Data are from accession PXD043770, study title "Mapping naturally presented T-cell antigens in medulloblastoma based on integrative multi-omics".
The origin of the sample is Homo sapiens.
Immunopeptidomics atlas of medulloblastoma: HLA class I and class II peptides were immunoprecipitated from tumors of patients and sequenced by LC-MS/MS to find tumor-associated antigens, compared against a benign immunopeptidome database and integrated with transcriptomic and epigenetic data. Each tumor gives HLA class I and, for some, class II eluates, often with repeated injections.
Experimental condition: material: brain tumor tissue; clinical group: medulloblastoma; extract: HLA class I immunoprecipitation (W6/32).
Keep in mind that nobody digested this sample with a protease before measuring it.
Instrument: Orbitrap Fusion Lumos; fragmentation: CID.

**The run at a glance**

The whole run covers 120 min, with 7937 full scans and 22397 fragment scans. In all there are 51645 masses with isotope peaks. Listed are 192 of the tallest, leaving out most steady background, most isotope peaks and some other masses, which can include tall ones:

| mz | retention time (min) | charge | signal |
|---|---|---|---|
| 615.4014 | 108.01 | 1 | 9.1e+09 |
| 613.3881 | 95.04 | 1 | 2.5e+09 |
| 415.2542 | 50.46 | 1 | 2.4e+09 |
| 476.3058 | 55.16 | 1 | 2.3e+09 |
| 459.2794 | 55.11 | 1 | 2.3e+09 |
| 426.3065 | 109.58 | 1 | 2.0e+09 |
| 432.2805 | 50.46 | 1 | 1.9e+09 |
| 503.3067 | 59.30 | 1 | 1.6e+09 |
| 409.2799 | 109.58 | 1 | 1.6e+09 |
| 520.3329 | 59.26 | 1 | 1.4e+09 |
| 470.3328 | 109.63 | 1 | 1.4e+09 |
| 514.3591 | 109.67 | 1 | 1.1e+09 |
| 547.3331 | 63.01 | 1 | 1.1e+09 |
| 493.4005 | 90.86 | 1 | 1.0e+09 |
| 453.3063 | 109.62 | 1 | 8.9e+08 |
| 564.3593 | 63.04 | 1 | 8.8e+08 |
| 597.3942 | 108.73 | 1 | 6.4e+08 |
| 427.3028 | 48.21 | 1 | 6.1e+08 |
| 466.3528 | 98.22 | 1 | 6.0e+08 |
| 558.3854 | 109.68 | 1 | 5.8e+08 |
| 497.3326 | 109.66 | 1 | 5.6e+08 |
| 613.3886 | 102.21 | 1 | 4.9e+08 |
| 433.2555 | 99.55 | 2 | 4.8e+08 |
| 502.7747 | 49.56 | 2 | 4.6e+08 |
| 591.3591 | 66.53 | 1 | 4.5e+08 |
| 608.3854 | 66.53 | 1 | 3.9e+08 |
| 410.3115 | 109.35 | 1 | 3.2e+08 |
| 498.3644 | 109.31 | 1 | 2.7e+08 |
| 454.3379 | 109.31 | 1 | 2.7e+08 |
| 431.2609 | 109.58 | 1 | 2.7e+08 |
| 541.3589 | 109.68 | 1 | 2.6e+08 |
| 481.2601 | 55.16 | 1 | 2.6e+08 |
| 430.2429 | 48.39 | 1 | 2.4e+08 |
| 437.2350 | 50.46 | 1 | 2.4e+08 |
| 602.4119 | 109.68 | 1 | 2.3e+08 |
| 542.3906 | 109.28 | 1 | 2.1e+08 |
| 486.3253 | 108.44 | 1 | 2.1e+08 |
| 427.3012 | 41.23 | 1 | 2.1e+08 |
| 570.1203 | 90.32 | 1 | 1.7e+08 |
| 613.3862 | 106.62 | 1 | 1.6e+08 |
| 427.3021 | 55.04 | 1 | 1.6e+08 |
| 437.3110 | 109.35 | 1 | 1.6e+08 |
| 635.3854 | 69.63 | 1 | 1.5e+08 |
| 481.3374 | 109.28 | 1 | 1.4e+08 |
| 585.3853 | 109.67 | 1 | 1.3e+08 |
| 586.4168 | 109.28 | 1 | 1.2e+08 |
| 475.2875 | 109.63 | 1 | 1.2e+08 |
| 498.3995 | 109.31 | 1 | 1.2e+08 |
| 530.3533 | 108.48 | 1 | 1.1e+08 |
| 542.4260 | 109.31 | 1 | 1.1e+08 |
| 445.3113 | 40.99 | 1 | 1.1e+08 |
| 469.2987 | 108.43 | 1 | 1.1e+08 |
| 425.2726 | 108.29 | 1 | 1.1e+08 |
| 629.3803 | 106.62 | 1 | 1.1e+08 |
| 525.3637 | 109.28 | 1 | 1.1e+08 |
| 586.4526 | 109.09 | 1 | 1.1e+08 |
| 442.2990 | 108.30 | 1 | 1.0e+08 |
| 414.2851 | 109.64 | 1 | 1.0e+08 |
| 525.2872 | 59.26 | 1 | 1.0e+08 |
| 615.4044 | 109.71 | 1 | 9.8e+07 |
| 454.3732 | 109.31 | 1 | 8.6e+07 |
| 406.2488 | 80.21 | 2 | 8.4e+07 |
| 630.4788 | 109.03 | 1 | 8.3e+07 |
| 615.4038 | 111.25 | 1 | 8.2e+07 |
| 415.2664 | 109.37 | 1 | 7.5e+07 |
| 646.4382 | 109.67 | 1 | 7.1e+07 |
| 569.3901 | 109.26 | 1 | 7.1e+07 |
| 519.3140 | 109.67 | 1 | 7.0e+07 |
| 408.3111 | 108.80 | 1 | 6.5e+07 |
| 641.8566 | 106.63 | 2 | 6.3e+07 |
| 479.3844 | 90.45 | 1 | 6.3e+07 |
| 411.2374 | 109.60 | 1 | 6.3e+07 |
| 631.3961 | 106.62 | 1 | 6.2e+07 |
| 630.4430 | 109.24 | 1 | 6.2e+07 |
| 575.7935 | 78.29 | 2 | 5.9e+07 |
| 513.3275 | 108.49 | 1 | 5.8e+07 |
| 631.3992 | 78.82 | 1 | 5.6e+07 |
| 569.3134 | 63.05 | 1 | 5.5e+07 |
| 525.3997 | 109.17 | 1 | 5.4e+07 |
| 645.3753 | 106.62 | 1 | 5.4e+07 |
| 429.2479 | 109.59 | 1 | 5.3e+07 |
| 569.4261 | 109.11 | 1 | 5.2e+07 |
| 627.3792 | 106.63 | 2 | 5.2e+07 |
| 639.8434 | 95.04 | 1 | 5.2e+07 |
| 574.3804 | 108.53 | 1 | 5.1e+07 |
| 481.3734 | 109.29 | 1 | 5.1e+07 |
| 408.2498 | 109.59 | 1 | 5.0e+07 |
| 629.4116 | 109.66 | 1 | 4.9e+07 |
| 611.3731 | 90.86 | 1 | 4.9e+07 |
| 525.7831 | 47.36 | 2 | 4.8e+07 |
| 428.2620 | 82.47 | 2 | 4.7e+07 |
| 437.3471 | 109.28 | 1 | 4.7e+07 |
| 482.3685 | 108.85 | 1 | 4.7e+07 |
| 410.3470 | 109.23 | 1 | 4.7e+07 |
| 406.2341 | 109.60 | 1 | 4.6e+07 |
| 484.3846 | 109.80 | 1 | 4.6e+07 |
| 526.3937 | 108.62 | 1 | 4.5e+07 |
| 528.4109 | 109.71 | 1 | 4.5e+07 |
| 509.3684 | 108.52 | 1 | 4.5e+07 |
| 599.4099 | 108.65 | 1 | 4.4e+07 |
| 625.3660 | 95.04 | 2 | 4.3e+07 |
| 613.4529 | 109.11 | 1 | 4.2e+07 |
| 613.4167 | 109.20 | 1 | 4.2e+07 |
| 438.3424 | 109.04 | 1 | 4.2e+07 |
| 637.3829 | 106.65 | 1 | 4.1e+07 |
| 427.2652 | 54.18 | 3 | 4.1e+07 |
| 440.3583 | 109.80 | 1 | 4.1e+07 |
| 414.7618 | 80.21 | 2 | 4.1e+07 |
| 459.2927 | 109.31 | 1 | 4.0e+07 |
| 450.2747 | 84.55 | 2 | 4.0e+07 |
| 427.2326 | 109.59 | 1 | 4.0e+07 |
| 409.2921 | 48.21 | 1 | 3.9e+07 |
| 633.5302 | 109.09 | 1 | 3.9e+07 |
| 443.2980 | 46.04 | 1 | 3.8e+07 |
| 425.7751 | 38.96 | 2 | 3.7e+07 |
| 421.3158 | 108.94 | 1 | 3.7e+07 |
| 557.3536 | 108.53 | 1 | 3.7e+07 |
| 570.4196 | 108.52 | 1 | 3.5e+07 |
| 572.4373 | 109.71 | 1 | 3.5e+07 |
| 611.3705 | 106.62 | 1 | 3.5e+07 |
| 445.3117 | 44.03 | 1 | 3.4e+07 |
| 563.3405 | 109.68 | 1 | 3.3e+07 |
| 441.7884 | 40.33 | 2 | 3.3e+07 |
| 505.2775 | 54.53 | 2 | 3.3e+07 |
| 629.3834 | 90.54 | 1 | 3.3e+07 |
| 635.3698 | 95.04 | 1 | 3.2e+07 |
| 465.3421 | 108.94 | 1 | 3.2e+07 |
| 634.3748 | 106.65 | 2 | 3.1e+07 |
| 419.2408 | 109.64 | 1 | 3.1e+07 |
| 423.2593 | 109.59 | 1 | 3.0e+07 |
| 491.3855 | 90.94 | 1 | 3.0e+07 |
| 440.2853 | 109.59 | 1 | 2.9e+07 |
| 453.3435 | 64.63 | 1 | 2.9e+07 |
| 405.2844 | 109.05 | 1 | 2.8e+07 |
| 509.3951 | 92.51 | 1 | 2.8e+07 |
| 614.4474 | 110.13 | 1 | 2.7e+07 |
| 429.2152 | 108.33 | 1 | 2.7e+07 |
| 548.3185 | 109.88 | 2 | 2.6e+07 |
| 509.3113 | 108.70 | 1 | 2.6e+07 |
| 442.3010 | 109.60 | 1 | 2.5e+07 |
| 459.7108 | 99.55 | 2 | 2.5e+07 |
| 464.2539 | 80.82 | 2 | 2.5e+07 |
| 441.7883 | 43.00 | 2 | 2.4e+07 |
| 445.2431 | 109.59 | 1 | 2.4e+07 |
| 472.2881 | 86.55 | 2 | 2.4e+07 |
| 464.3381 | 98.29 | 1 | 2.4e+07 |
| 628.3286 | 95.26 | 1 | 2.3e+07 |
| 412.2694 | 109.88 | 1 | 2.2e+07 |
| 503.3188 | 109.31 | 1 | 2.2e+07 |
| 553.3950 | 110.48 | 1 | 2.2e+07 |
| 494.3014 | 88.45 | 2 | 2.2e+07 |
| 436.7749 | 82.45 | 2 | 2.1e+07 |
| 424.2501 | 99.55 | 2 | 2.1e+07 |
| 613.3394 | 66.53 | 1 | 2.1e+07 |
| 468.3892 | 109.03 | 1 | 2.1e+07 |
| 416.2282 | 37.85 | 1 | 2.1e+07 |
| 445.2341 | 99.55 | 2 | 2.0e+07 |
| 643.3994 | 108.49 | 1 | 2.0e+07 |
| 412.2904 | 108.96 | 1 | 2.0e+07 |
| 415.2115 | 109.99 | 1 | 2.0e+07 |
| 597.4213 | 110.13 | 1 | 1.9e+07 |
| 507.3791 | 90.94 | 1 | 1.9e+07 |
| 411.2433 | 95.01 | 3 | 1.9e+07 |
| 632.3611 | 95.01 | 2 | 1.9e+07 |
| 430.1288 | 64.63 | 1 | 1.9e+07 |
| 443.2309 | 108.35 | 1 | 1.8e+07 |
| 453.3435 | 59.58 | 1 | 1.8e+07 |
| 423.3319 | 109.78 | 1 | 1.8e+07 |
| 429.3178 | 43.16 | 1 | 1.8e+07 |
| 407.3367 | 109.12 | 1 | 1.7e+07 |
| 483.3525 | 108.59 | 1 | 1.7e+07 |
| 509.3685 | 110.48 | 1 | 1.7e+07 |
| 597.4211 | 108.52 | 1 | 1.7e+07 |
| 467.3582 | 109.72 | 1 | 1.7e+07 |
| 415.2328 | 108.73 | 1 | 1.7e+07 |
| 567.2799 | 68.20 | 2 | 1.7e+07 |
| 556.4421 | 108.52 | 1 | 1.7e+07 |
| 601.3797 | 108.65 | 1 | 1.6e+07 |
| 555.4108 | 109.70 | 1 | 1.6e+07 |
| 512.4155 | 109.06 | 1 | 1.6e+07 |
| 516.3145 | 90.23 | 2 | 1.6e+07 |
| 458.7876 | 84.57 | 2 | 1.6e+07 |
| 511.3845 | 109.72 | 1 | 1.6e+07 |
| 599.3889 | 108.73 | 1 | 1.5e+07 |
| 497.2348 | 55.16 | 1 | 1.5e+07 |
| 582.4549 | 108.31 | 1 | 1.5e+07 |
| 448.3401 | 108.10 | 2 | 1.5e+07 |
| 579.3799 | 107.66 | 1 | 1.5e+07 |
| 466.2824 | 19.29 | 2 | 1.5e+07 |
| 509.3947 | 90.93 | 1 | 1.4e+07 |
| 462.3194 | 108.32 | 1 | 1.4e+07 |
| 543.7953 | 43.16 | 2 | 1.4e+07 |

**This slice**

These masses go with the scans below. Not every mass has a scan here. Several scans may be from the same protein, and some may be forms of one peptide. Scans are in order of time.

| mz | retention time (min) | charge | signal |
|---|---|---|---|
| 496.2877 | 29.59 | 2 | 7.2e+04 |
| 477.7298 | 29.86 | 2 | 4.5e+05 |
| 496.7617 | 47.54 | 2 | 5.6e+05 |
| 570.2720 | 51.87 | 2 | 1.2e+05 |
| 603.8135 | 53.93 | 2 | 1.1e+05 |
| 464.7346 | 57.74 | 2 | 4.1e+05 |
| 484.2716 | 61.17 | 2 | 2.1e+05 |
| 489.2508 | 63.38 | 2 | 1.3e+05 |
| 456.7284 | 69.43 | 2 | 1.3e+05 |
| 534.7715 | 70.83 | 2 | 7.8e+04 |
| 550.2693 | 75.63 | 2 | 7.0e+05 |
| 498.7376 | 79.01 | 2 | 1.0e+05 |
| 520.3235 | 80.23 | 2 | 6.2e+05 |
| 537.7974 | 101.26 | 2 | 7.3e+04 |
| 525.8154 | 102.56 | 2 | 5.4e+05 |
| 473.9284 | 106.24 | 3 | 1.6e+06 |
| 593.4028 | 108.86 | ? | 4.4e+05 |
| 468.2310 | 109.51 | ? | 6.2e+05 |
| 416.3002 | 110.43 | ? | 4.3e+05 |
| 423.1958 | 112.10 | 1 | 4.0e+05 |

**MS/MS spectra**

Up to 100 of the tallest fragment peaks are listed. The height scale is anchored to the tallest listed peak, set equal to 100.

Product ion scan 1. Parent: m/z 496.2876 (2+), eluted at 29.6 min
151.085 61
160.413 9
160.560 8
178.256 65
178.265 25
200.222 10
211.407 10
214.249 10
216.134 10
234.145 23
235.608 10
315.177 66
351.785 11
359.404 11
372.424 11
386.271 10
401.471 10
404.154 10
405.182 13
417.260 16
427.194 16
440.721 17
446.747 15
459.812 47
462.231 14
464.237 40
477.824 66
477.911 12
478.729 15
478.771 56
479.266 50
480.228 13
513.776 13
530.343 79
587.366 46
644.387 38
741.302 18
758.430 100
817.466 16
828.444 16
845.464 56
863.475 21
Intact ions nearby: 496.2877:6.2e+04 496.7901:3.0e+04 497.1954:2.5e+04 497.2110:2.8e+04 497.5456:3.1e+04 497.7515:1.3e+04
Best candidate: not identified

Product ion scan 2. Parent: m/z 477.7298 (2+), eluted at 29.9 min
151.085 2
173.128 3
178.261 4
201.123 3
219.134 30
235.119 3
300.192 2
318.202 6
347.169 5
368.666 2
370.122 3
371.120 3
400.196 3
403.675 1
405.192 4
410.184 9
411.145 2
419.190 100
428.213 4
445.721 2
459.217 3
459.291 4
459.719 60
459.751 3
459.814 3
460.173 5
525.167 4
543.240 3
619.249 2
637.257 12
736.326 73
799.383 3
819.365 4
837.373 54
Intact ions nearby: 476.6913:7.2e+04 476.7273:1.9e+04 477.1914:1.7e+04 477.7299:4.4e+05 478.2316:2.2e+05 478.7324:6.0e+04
Best candidate: HPESGEVTV, secure
Source protein: Histone acetyltransferase p300 (EP300, Q09472)
What each peak is: 419.190 [b8(2+)], 736.326 [b7], 837.373 [b8], 219.134 [y2], 637.257 [b6], 410.184 [b8-18(2+)], 318.202 [y3], 819.365 [b8-18], 201.123 [y2-18], 235.119 [b2], 799.383 [y8-18], 300.192 [y3-18], 368.666 [b7(2+)], 619.249 [b6-18]

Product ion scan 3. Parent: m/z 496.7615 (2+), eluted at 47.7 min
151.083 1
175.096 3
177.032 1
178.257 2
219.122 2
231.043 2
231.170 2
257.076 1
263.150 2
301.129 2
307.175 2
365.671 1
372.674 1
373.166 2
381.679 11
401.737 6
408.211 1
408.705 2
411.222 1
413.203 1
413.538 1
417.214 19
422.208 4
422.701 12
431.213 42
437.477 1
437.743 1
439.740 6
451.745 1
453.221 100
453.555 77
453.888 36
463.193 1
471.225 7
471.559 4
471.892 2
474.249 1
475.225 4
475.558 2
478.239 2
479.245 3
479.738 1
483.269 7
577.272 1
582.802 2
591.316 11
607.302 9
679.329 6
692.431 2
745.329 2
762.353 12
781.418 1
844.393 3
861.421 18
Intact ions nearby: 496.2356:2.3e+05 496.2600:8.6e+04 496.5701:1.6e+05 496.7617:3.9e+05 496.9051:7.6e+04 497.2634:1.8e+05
Best candidate: NPDLHNAVL, secure
Source protein: Transcription factor SOX-18 (SOX18, P35713)
What each peak is: 431.213 [b8(2+)], 861.421 [b8], 762.353 [b7], 422.701 [b8-17(2+)], 381.679 [b7(2+)], 439.740 [y8(2+)], 844.393 [b8-17], 231.170 [y2], 373.166 [b7-17(2+)], 745.329 [b7-17], 781.418 [y7], 577.272 [b5], 372.674 [b7-18(2+)]

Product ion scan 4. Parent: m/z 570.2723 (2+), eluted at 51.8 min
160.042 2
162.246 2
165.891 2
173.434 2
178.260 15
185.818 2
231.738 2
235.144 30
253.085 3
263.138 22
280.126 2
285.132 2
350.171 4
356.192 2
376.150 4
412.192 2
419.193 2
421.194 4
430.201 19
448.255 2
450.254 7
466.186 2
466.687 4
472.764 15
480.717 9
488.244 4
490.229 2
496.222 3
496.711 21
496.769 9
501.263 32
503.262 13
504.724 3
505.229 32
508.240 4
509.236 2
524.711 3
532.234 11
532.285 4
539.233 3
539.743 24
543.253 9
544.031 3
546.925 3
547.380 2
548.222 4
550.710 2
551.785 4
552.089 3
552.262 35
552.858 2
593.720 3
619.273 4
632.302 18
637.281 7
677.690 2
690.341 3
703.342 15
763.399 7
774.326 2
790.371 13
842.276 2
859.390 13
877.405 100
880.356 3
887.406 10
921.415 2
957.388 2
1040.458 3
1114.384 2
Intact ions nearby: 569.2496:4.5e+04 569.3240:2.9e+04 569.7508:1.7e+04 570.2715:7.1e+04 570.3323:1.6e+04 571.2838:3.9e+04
Best candidate: VYSSAEFHSL, secure
Source protein: Latent-transforming growth factor beta-binding protein 3 (LTBP3, Q9NS15)
What each peak is: 877.405 [y8], 235.144 [a2], 263.138 [b2], 430.201 [y8-18(2+)], 632.302 [y5], 703.342 [y6], 790.371 [y7], 859.390 [y8-18], 503.262 [y4], 637.281 [b6], 508.240 [b5], 619.273 [b6-18], 350.171 [b3], 1040.458 [y9], 504.724 [b9(2+)], 419.193 [b4-18], 921.415 [b8], 356.192 [y3], 490.229 [b5-18], 285.132 [internal-FH]

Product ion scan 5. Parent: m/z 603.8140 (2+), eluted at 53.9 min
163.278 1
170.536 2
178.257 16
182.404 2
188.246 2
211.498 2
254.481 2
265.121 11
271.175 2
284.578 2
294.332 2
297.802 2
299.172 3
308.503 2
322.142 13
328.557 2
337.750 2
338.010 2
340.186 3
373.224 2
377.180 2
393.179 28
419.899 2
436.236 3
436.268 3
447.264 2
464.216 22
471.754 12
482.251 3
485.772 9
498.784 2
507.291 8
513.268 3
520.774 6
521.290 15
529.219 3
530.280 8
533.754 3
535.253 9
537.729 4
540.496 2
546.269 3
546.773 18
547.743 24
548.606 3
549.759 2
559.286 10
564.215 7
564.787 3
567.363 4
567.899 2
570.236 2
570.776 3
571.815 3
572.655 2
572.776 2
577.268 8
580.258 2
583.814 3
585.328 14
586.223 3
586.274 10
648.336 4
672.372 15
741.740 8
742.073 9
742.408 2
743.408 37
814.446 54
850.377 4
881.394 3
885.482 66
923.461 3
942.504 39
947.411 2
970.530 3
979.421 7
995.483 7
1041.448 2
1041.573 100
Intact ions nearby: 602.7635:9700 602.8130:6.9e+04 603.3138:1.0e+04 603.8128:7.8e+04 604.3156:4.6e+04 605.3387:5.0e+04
Best candidate: FPKADLAAAGVM[+15.9949], secure
Source protein: Plexin domain-containing protein 2 (PLXDC2, Q6UX71)
What each peak is: 1041.573 [b11], 885.482 [b9], 814.446 [b8], 942.504 [b10], 743.408 [b7], 393.179 [y4], 464.216 [y5], 521.290 [b11(2+)], 672.372 [b6], 322.142 [y3], 471.754 [b10(2+)], 265.121 [y2], 559.286 [b5], 535.253 [y6], 530.280 [y11(2+)], 648.336 [y7], 571.815 [precursor-64(2+)], 299.172 [internal-AAGV], 373.224 [b3]

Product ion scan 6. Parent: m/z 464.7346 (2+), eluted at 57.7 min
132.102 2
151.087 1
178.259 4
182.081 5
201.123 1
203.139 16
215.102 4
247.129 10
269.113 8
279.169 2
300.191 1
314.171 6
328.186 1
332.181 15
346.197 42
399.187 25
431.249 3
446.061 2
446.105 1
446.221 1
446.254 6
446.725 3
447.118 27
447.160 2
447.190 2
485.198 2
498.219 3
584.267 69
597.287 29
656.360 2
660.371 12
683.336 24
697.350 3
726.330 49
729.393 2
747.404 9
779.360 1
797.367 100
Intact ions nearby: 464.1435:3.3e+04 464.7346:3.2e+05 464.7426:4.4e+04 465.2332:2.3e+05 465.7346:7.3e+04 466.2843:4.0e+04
Best candidate: VPDDAVEAL, secure
Source protein: Calpastatin (CAST, P20810)
What each peak is: 797.367 [b8], 726.330 [b7], 597.287 [b6], 203.139 [y2], 332.181 [y3], 314.171 [y3-18], 431.249 [y4], 498.219 [b5], 132.102 [y1], 779.360 [b8-18]

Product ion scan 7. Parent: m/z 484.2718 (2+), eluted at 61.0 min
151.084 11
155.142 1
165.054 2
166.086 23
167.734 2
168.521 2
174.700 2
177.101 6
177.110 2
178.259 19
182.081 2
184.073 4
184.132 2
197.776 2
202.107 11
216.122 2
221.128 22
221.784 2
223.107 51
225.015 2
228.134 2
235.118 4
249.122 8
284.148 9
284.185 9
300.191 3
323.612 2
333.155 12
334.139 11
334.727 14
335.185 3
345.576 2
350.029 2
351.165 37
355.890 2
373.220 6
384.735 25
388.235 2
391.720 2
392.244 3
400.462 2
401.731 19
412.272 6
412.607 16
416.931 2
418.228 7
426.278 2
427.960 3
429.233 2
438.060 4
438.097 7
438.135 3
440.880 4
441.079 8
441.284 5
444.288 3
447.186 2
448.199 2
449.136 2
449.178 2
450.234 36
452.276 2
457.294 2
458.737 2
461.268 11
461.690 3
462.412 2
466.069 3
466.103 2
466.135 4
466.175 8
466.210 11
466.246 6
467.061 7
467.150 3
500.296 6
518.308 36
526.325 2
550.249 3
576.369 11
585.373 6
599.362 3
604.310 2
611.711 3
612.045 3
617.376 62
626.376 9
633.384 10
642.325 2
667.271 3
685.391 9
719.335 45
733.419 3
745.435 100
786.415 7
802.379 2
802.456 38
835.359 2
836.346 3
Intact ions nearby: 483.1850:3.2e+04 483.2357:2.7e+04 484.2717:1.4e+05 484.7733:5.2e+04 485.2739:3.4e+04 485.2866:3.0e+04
Best candidate: HPLGIVQGF, secure
Source protein: Mini-chromosome maintenance complex-binding protein (MCMBP, Q9BTE3)
What each peak is: 745.435 [b7], 617.376 [b6], 223.107 [y2], 802.456 [b8], 351.165 [y3], 450.234 [y4], 518.308 [b5], 166.086 [y1], 401.731 [b8(2+)], 333.155 [y3-18], 334.139 [y3-17], 500.296 [b5-18], 373.220 [b7(2+)], 235.118 [b2], 599.362 [b6-18], 733.419 [y7], 228.134 [internal-VQ]

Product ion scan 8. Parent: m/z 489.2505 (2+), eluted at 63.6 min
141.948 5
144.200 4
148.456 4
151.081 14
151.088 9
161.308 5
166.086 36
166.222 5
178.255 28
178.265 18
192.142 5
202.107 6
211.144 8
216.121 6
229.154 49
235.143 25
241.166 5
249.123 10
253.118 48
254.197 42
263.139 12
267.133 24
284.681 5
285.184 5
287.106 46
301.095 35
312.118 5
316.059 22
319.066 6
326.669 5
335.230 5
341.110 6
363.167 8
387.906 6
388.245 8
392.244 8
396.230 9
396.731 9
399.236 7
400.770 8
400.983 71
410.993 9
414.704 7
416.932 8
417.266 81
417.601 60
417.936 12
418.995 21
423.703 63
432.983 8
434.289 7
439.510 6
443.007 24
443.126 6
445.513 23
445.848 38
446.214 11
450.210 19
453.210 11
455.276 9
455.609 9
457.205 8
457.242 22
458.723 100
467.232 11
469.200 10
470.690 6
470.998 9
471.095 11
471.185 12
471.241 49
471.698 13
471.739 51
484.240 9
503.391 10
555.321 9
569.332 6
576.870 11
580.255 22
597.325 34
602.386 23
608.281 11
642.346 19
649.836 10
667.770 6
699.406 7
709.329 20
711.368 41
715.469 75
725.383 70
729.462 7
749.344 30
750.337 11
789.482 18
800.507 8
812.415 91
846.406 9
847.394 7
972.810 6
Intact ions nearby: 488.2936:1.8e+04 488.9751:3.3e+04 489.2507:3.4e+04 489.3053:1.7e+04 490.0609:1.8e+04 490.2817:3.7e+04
Best candidate: LPSGELNTF, secure
Source protein: Nidogen-2 (NID2, Q14112)
What each peak is: 812.415 [b8], 711.368 [b7], 166.086 [y1], 597.325 [b6], 749.344 [y7-18], 267.133 [y2], 750.337 [y7-17], 249.123 [y2-18], 484.240 [b5], 846.406 [y8-18], 363.167 [y3-18], 211.144 [b2], 569.332 [a6]

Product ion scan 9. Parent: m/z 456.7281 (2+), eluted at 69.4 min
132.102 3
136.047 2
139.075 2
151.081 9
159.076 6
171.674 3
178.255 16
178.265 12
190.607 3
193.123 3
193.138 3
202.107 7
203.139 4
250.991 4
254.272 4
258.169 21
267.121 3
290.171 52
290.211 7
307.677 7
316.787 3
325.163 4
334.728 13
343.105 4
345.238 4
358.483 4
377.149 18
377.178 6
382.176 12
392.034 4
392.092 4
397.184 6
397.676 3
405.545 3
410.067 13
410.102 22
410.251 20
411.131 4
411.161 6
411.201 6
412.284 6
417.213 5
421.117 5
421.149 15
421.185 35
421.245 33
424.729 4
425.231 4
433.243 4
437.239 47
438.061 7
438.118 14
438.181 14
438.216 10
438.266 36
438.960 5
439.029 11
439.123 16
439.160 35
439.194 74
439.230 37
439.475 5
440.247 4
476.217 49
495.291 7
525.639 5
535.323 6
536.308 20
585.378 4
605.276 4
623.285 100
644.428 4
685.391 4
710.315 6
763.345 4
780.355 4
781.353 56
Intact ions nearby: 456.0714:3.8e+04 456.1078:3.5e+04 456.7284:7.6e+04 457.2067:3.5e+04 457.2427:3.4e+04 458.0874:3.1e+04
Best candidate: SAAM[+15.9949]VFSAL, secure
Source protein: V-type proton ATPase 16 kDa proteolipid subunit c (ATP6V0C, P27449)
What each peak is: 623.285 [b6], 781.353 [b8], 290.171 [y3], 476.217 [b5], 437.239 [y4], 536.308 [y5], 377.149 [b4], 159.076 [b2], 710.315 [b7], 425.231 [precursor-64(2+) 13C], 424.729 [precursor-64(2+)], 763.345 [b8-18], 605.276 [b6-18], 203.139 [y2], 132.102 [y1]

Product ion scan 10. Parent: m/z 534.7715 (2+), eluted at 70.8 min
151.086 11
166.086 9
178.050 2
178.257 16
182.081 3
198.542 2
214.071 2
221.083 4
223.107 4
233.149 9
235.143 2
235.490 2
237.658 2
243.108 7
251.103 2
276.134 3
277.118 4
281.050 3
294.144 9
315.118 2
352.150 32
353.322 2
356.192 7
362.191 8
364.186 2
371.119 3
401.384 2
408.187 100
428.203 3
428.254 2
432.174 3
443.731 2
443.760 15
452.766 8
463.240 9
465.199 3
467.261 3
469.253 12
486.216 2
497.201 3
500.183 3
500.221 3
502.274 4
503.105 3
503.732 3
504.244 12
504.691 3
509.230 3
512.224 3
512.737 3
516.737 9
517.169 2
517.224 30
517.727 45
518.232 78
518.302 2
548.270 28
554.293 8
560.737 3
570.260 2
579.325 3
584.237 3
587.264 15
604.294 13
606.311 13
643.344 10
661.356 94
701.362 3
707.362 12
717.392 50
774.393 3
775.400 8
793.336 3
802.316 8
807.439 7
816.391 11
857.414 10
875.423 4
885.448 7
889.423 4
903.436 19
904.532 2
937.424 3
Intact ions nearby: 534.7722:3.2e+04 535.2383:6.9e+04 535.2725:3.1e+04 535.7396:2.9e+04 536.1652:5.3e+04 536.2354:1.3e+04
Best candidate: SYTPVLNQF, secure
Source protein: Protein unc-13 homolog B (UNC13B, O14795)
What each peak is: 408.187 [y3], 661.356 [b6], 717.392 [y6], 352.150 [b3], 548.270 [b5], 504.244 [y4-17], 643.344 [b6-18], 294.144 [y2], 166.086 [y1], 775.400 [b7], 885.448 [b8-18], 243.108 [internal-NQ], 356.192 [internal-LNQ], 223.107 [a2], 277.118 [y2-17], 276.134 [y2-18], 251.103 [b2]

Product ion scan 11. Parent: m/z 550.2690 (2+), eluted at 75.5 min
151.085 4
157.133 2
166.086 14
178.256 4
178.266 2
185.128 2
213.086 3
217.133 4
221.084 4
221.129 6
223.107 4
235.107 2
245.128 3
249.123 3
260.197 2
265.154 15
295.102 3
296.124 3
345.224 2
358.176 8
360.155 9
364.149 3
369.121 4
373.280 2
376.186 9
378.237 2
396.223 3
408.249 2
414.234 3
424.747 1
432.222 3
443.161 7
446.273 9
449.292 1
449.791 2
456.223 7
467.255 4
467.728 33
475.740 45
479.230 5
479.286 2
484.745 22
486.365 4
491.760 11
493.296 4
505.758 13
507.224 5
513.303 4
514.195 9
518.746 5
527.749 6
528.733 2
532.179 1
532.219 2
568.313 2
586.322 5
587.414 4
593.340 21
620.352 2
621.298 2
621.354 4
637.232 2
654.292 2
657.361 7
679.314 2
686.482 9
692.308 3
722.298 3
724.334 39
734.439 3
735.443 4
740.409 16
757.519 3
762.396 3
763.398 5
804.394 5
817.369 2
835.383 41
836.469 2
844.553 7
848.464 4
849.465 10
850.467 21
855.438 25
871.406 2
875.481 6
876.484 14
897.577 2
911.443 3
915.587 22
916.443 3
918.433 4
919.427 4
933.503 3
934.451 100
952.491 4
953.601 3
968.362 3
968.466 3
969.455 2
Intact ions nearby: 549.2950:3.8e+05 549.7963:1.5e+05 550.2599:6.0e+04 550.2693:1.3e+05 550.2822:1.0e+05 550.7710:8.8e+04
Best candidate: YSINEDLVF, probable
Source protein: Phosphatidylinositol 3,4,5-trisphosphate-dependent Rac exchanger 1 protein (PREX1, Q8TCU6)
What each peak is: 934.451 [b8], 835.383 [b7], 265.154 [y2], 166.086 [y1], 223.107 [a2], 722.298 [b6], 916.443 [b8-18], 378.237 [y3], 817.369 [b7-18]

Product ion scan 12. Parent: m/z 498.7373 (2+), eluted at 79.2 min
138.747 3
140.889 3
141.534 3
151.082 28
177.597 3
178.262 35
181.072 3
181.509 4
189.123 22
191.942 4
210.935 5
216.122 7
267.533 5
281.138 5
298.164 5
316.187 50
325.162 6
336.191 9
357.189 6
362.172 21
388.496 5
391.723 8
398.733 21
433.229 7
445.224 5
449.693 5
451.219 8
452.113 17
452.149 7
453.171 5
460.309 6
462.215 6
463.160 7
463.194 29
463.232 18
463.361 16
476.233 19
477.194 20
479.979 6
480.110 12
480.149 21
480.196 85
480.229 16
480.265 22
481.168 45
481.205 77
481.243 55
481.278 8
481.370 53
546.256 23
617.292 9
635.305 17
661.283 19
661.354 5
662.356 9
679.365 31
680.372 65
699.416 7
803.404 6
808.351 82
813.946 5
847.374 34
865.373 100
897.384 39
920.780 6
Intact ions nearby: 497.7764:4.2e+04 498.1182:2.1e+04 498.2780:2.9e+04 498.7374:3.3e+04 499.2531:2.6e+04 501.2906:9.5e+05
Best candidate: YPTPSDFGL, secure
Source protein: Immediate early response gene 5-like protein (IER5L, Q5T953)
What each peak is: 865.373 [b8], 808.351 [b7], 546.256 [b5], 189.123 [y2], 362.172 [b3], 661.283 [b6], 635.305 [y6], 617.292 [y6-18], 336.191 [y3], 451.219 [y4]

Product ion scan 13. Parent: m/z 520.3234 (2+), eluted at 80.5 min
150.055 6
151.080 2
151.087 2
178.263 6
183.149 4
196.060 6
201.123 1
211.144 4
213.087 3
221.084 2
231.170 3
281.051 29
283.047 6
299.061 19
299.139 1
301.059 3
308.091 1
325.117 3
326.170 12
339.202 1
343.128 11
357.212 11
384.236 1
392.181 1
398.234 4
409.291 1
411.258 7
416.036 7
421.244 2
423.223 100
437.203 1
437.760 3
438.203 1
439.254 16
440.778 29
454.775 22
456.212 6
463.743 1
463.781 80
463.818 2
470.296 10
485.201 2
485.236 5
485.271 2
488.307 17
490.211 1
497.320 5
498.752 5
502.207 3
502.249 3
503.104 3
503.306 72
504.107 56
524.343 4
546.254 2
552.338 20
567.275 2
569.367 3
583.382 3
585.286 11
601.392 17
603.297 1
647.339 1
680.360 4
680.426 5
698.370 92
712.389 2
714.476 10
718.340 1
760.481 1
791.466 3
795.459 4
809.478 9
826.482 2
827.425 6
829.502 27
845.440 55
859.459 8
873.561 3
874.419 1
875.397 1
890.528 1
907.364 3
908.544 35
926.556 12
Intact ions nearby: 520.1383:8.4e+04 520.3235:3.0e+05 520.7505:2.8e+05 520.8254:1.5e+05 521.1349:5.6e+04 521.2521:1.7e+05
Best candidate: LPDLIKEVL, secure
Source protein: Glutamine--fructose-6-phosphate aminotransferase [isomerizing] 1 (GFPT1, Q06210)
What each peak is: 463.781 [y8(2+)], 908.544 [b8], 829.502 [y7], 454.775 [b8(2+)], 552.338 [b5], 601.392 [y5], 488.307 [y4], 439.254 [b4], 926.556 [y8], 326.170 [b3], 357.212 [internal-KEV], 714.476 [y6], 470.296 [y4-18], 809.478 [b7], 411.258 [a4], 211.144 [b2], 183.149 [a2], 524.343 [a5], 791.466 [b7-18], 583.382 [y5-18], 231.170 [y2], 421.244 [b4-18], 339.202 [internal-KEV-18], 890.528 [b8-18]

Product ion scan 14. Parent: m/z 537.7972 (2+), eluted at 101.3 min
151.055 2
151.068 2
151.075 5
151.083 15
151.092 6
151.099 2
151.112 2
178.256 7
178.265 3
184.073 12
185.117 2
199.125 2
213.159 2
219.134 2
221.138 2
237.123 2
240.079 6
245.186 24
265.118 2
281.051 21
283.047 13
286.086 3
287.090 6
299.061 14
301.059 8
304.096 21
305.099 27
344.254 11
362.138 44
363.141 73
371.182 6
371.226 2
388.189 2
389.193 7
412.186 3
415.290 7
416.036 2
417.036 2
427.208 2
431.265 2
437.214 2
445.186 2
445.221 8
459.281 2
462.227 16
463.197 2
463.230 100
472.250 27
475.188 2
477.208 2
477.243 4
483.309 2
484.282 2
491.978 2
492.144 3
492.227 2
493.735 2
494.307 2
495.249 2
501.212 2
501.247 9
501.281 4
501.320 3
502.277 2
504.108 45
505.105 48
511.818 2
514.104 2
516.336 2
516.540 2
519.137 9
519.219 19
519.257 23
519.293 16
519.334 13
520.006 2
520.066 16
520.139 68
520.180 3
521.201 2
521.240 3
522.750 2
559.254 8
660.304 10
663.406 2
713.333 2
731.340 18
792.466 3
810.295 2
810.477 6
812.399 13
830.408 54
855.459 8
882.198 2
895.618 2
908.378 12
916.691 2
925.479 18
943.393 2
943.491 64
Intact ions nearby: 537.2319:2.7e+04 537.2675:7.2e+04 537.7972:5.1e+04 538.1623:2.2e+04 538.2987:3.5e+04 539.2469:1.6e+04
Best candidate: TYFFTAVLI, secure
Source protein: Membrane-bound transcription factor site-2 protease (MBTPS2, O43462)
What each peak is: 943.491 [b8], 830.408 [b7], 245.186 [y2], 731.340 [b6], 925.479 [b8-18], 812.399 [b7-18], 344.254 [y3], 660.304 [b5], 559.254 [b4], 415.290 [y4], 810.477 [y7], 412.186 [b3], 792.466 [y7-18], 663.406 [y6], 516.336 [y5], 265.118 [b2], 237.123 [a2], 713.333 [b6-18]

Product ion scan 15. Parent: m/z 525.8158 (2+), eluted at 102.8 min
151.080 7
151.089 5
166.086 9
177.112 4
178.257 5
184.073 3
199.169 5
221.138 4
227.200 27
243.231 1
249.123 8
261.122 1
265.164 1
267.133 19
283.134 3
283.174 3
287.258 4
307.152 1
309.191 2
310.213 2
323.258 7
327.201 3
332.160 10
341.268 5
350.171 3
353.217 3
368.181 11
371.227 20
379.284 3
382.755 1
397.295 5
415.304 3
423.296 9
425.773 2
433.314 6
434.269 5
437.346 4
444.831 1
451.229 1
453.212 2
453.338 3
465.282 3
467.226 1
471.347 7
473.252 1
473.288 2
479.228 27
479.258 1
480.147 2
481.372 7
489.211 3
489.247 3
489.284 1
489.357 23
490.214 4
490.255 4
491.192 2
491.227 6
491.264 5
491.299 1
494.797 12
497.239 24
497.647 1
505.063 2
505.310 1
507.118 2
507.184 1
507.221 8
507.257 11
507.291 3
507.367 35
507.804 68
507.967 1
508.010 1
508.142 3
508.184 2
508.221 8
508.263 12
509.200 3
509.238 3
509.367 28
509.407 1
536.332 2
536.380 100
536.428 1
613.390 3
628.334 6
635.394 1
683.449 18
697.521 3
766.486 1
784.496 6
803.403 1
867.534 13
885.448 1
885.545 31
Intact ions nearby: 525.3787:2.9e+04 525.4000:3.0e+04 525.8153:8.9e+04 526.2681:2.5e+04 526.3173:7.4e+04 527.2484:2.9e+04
Best candidate: LPVIIFTTF, secure
Source protein: V-type proton ATPase subunit e 2 (ATP6V0E2, Q8NHE4)
What each peak is: 536.380 [b5], 885.545 [b8], 497.239 [y4-18], 267.133 [y2], 683.449 [b6], 867.534 [b8-18], 368.181 [y3], 423.296 [b4], 166.086 [y1], 249.123 [y2-18], 784.496 [b7], 628.334 [y5], 350.171 [y3-18], 310.213 [b3], 766.486 [b7-18]

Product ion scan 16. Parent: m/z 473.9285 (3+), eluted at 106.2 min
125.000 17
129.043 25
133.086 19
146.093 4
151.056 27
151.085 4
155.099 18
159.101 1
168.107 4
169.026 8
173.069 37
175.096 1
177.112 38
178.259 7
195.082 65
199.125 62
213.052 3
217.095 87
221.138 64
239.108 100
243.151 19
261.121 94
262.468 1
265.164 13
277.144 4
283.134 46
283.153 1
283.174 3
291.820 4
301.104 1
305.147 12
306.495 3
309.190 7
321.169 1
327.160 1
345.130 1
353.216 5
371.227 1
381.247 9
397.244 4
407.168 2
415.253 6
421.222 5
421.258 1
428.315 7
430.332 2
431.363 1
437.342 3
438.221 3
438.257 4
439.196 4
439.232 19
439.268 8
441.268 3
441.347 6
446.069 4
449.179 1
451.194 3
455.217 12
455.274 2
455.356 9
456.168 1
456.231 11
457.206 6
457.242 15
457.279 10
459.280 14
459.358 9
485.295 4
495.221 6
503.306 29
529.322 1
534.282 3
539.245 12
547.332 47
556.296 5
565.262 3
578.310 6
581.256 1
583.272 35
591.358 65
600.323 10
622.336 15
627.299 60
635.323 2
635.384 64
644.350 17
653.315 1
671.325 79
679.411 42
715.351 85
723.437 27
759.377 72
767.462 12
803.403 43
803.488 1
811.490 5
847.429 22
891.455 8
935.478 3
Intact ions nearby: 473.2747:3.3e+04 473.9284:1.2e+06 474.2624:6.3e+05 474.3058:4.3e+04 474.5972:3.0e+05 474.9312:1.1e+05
Best candidate: unknown

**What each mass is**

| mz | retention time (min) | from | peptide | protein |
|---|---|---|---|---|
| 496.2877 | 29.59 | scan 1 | unknown | - |
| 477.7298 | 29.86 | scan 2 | HPESGEVTV | EP300 |
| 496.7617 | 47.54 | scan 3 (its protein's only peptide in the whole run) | NPDLHNAVL | SOX18 (rests on one peptide) |
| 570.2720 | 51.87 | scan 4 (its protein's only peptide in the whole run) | VYSSAEFHSL | LTBP3 (rests on one peptide) |
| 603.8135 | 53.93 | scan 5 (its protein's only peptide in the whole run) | FPKADLAAAGVM[+15.9949] | PLXDC2 (rests on one peptide) |
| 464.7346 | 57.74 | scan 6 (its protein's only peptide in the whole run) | VPDDAVEAL | CAST (rests on one peptide) |
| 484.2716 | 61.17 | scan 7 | HPLGIVQGF | MCMBP |
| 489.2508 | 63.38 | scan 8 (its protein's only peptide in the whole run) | LPSGELNTF | NID2 (rests on one peptide) |
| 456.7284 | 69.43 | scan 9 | SAAM[+15.9949]VFSAL | ATP6V0C |
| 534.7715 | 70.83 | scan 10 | SYTPVLNQF | UNC13B |
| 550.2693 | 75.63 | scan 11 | YSINEDLVF | PREX1 |
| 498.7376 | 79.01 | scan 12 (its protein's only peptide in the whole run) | YPTPSDFGL | IER5L (rests on one peptide) |
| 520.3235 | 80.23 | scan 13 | LPDLIKEVL | GFPT1 |
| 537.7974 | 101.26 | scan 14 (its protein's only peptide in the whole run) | TYFFTAVLI | MBTPS2 (rests on one peptide) |
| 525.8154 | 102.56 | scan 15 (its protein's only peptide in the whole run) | LPVIIFTTF | ATP6V0E2 (rests on one peptide) |
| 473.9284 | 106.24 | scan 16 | unknown | - |
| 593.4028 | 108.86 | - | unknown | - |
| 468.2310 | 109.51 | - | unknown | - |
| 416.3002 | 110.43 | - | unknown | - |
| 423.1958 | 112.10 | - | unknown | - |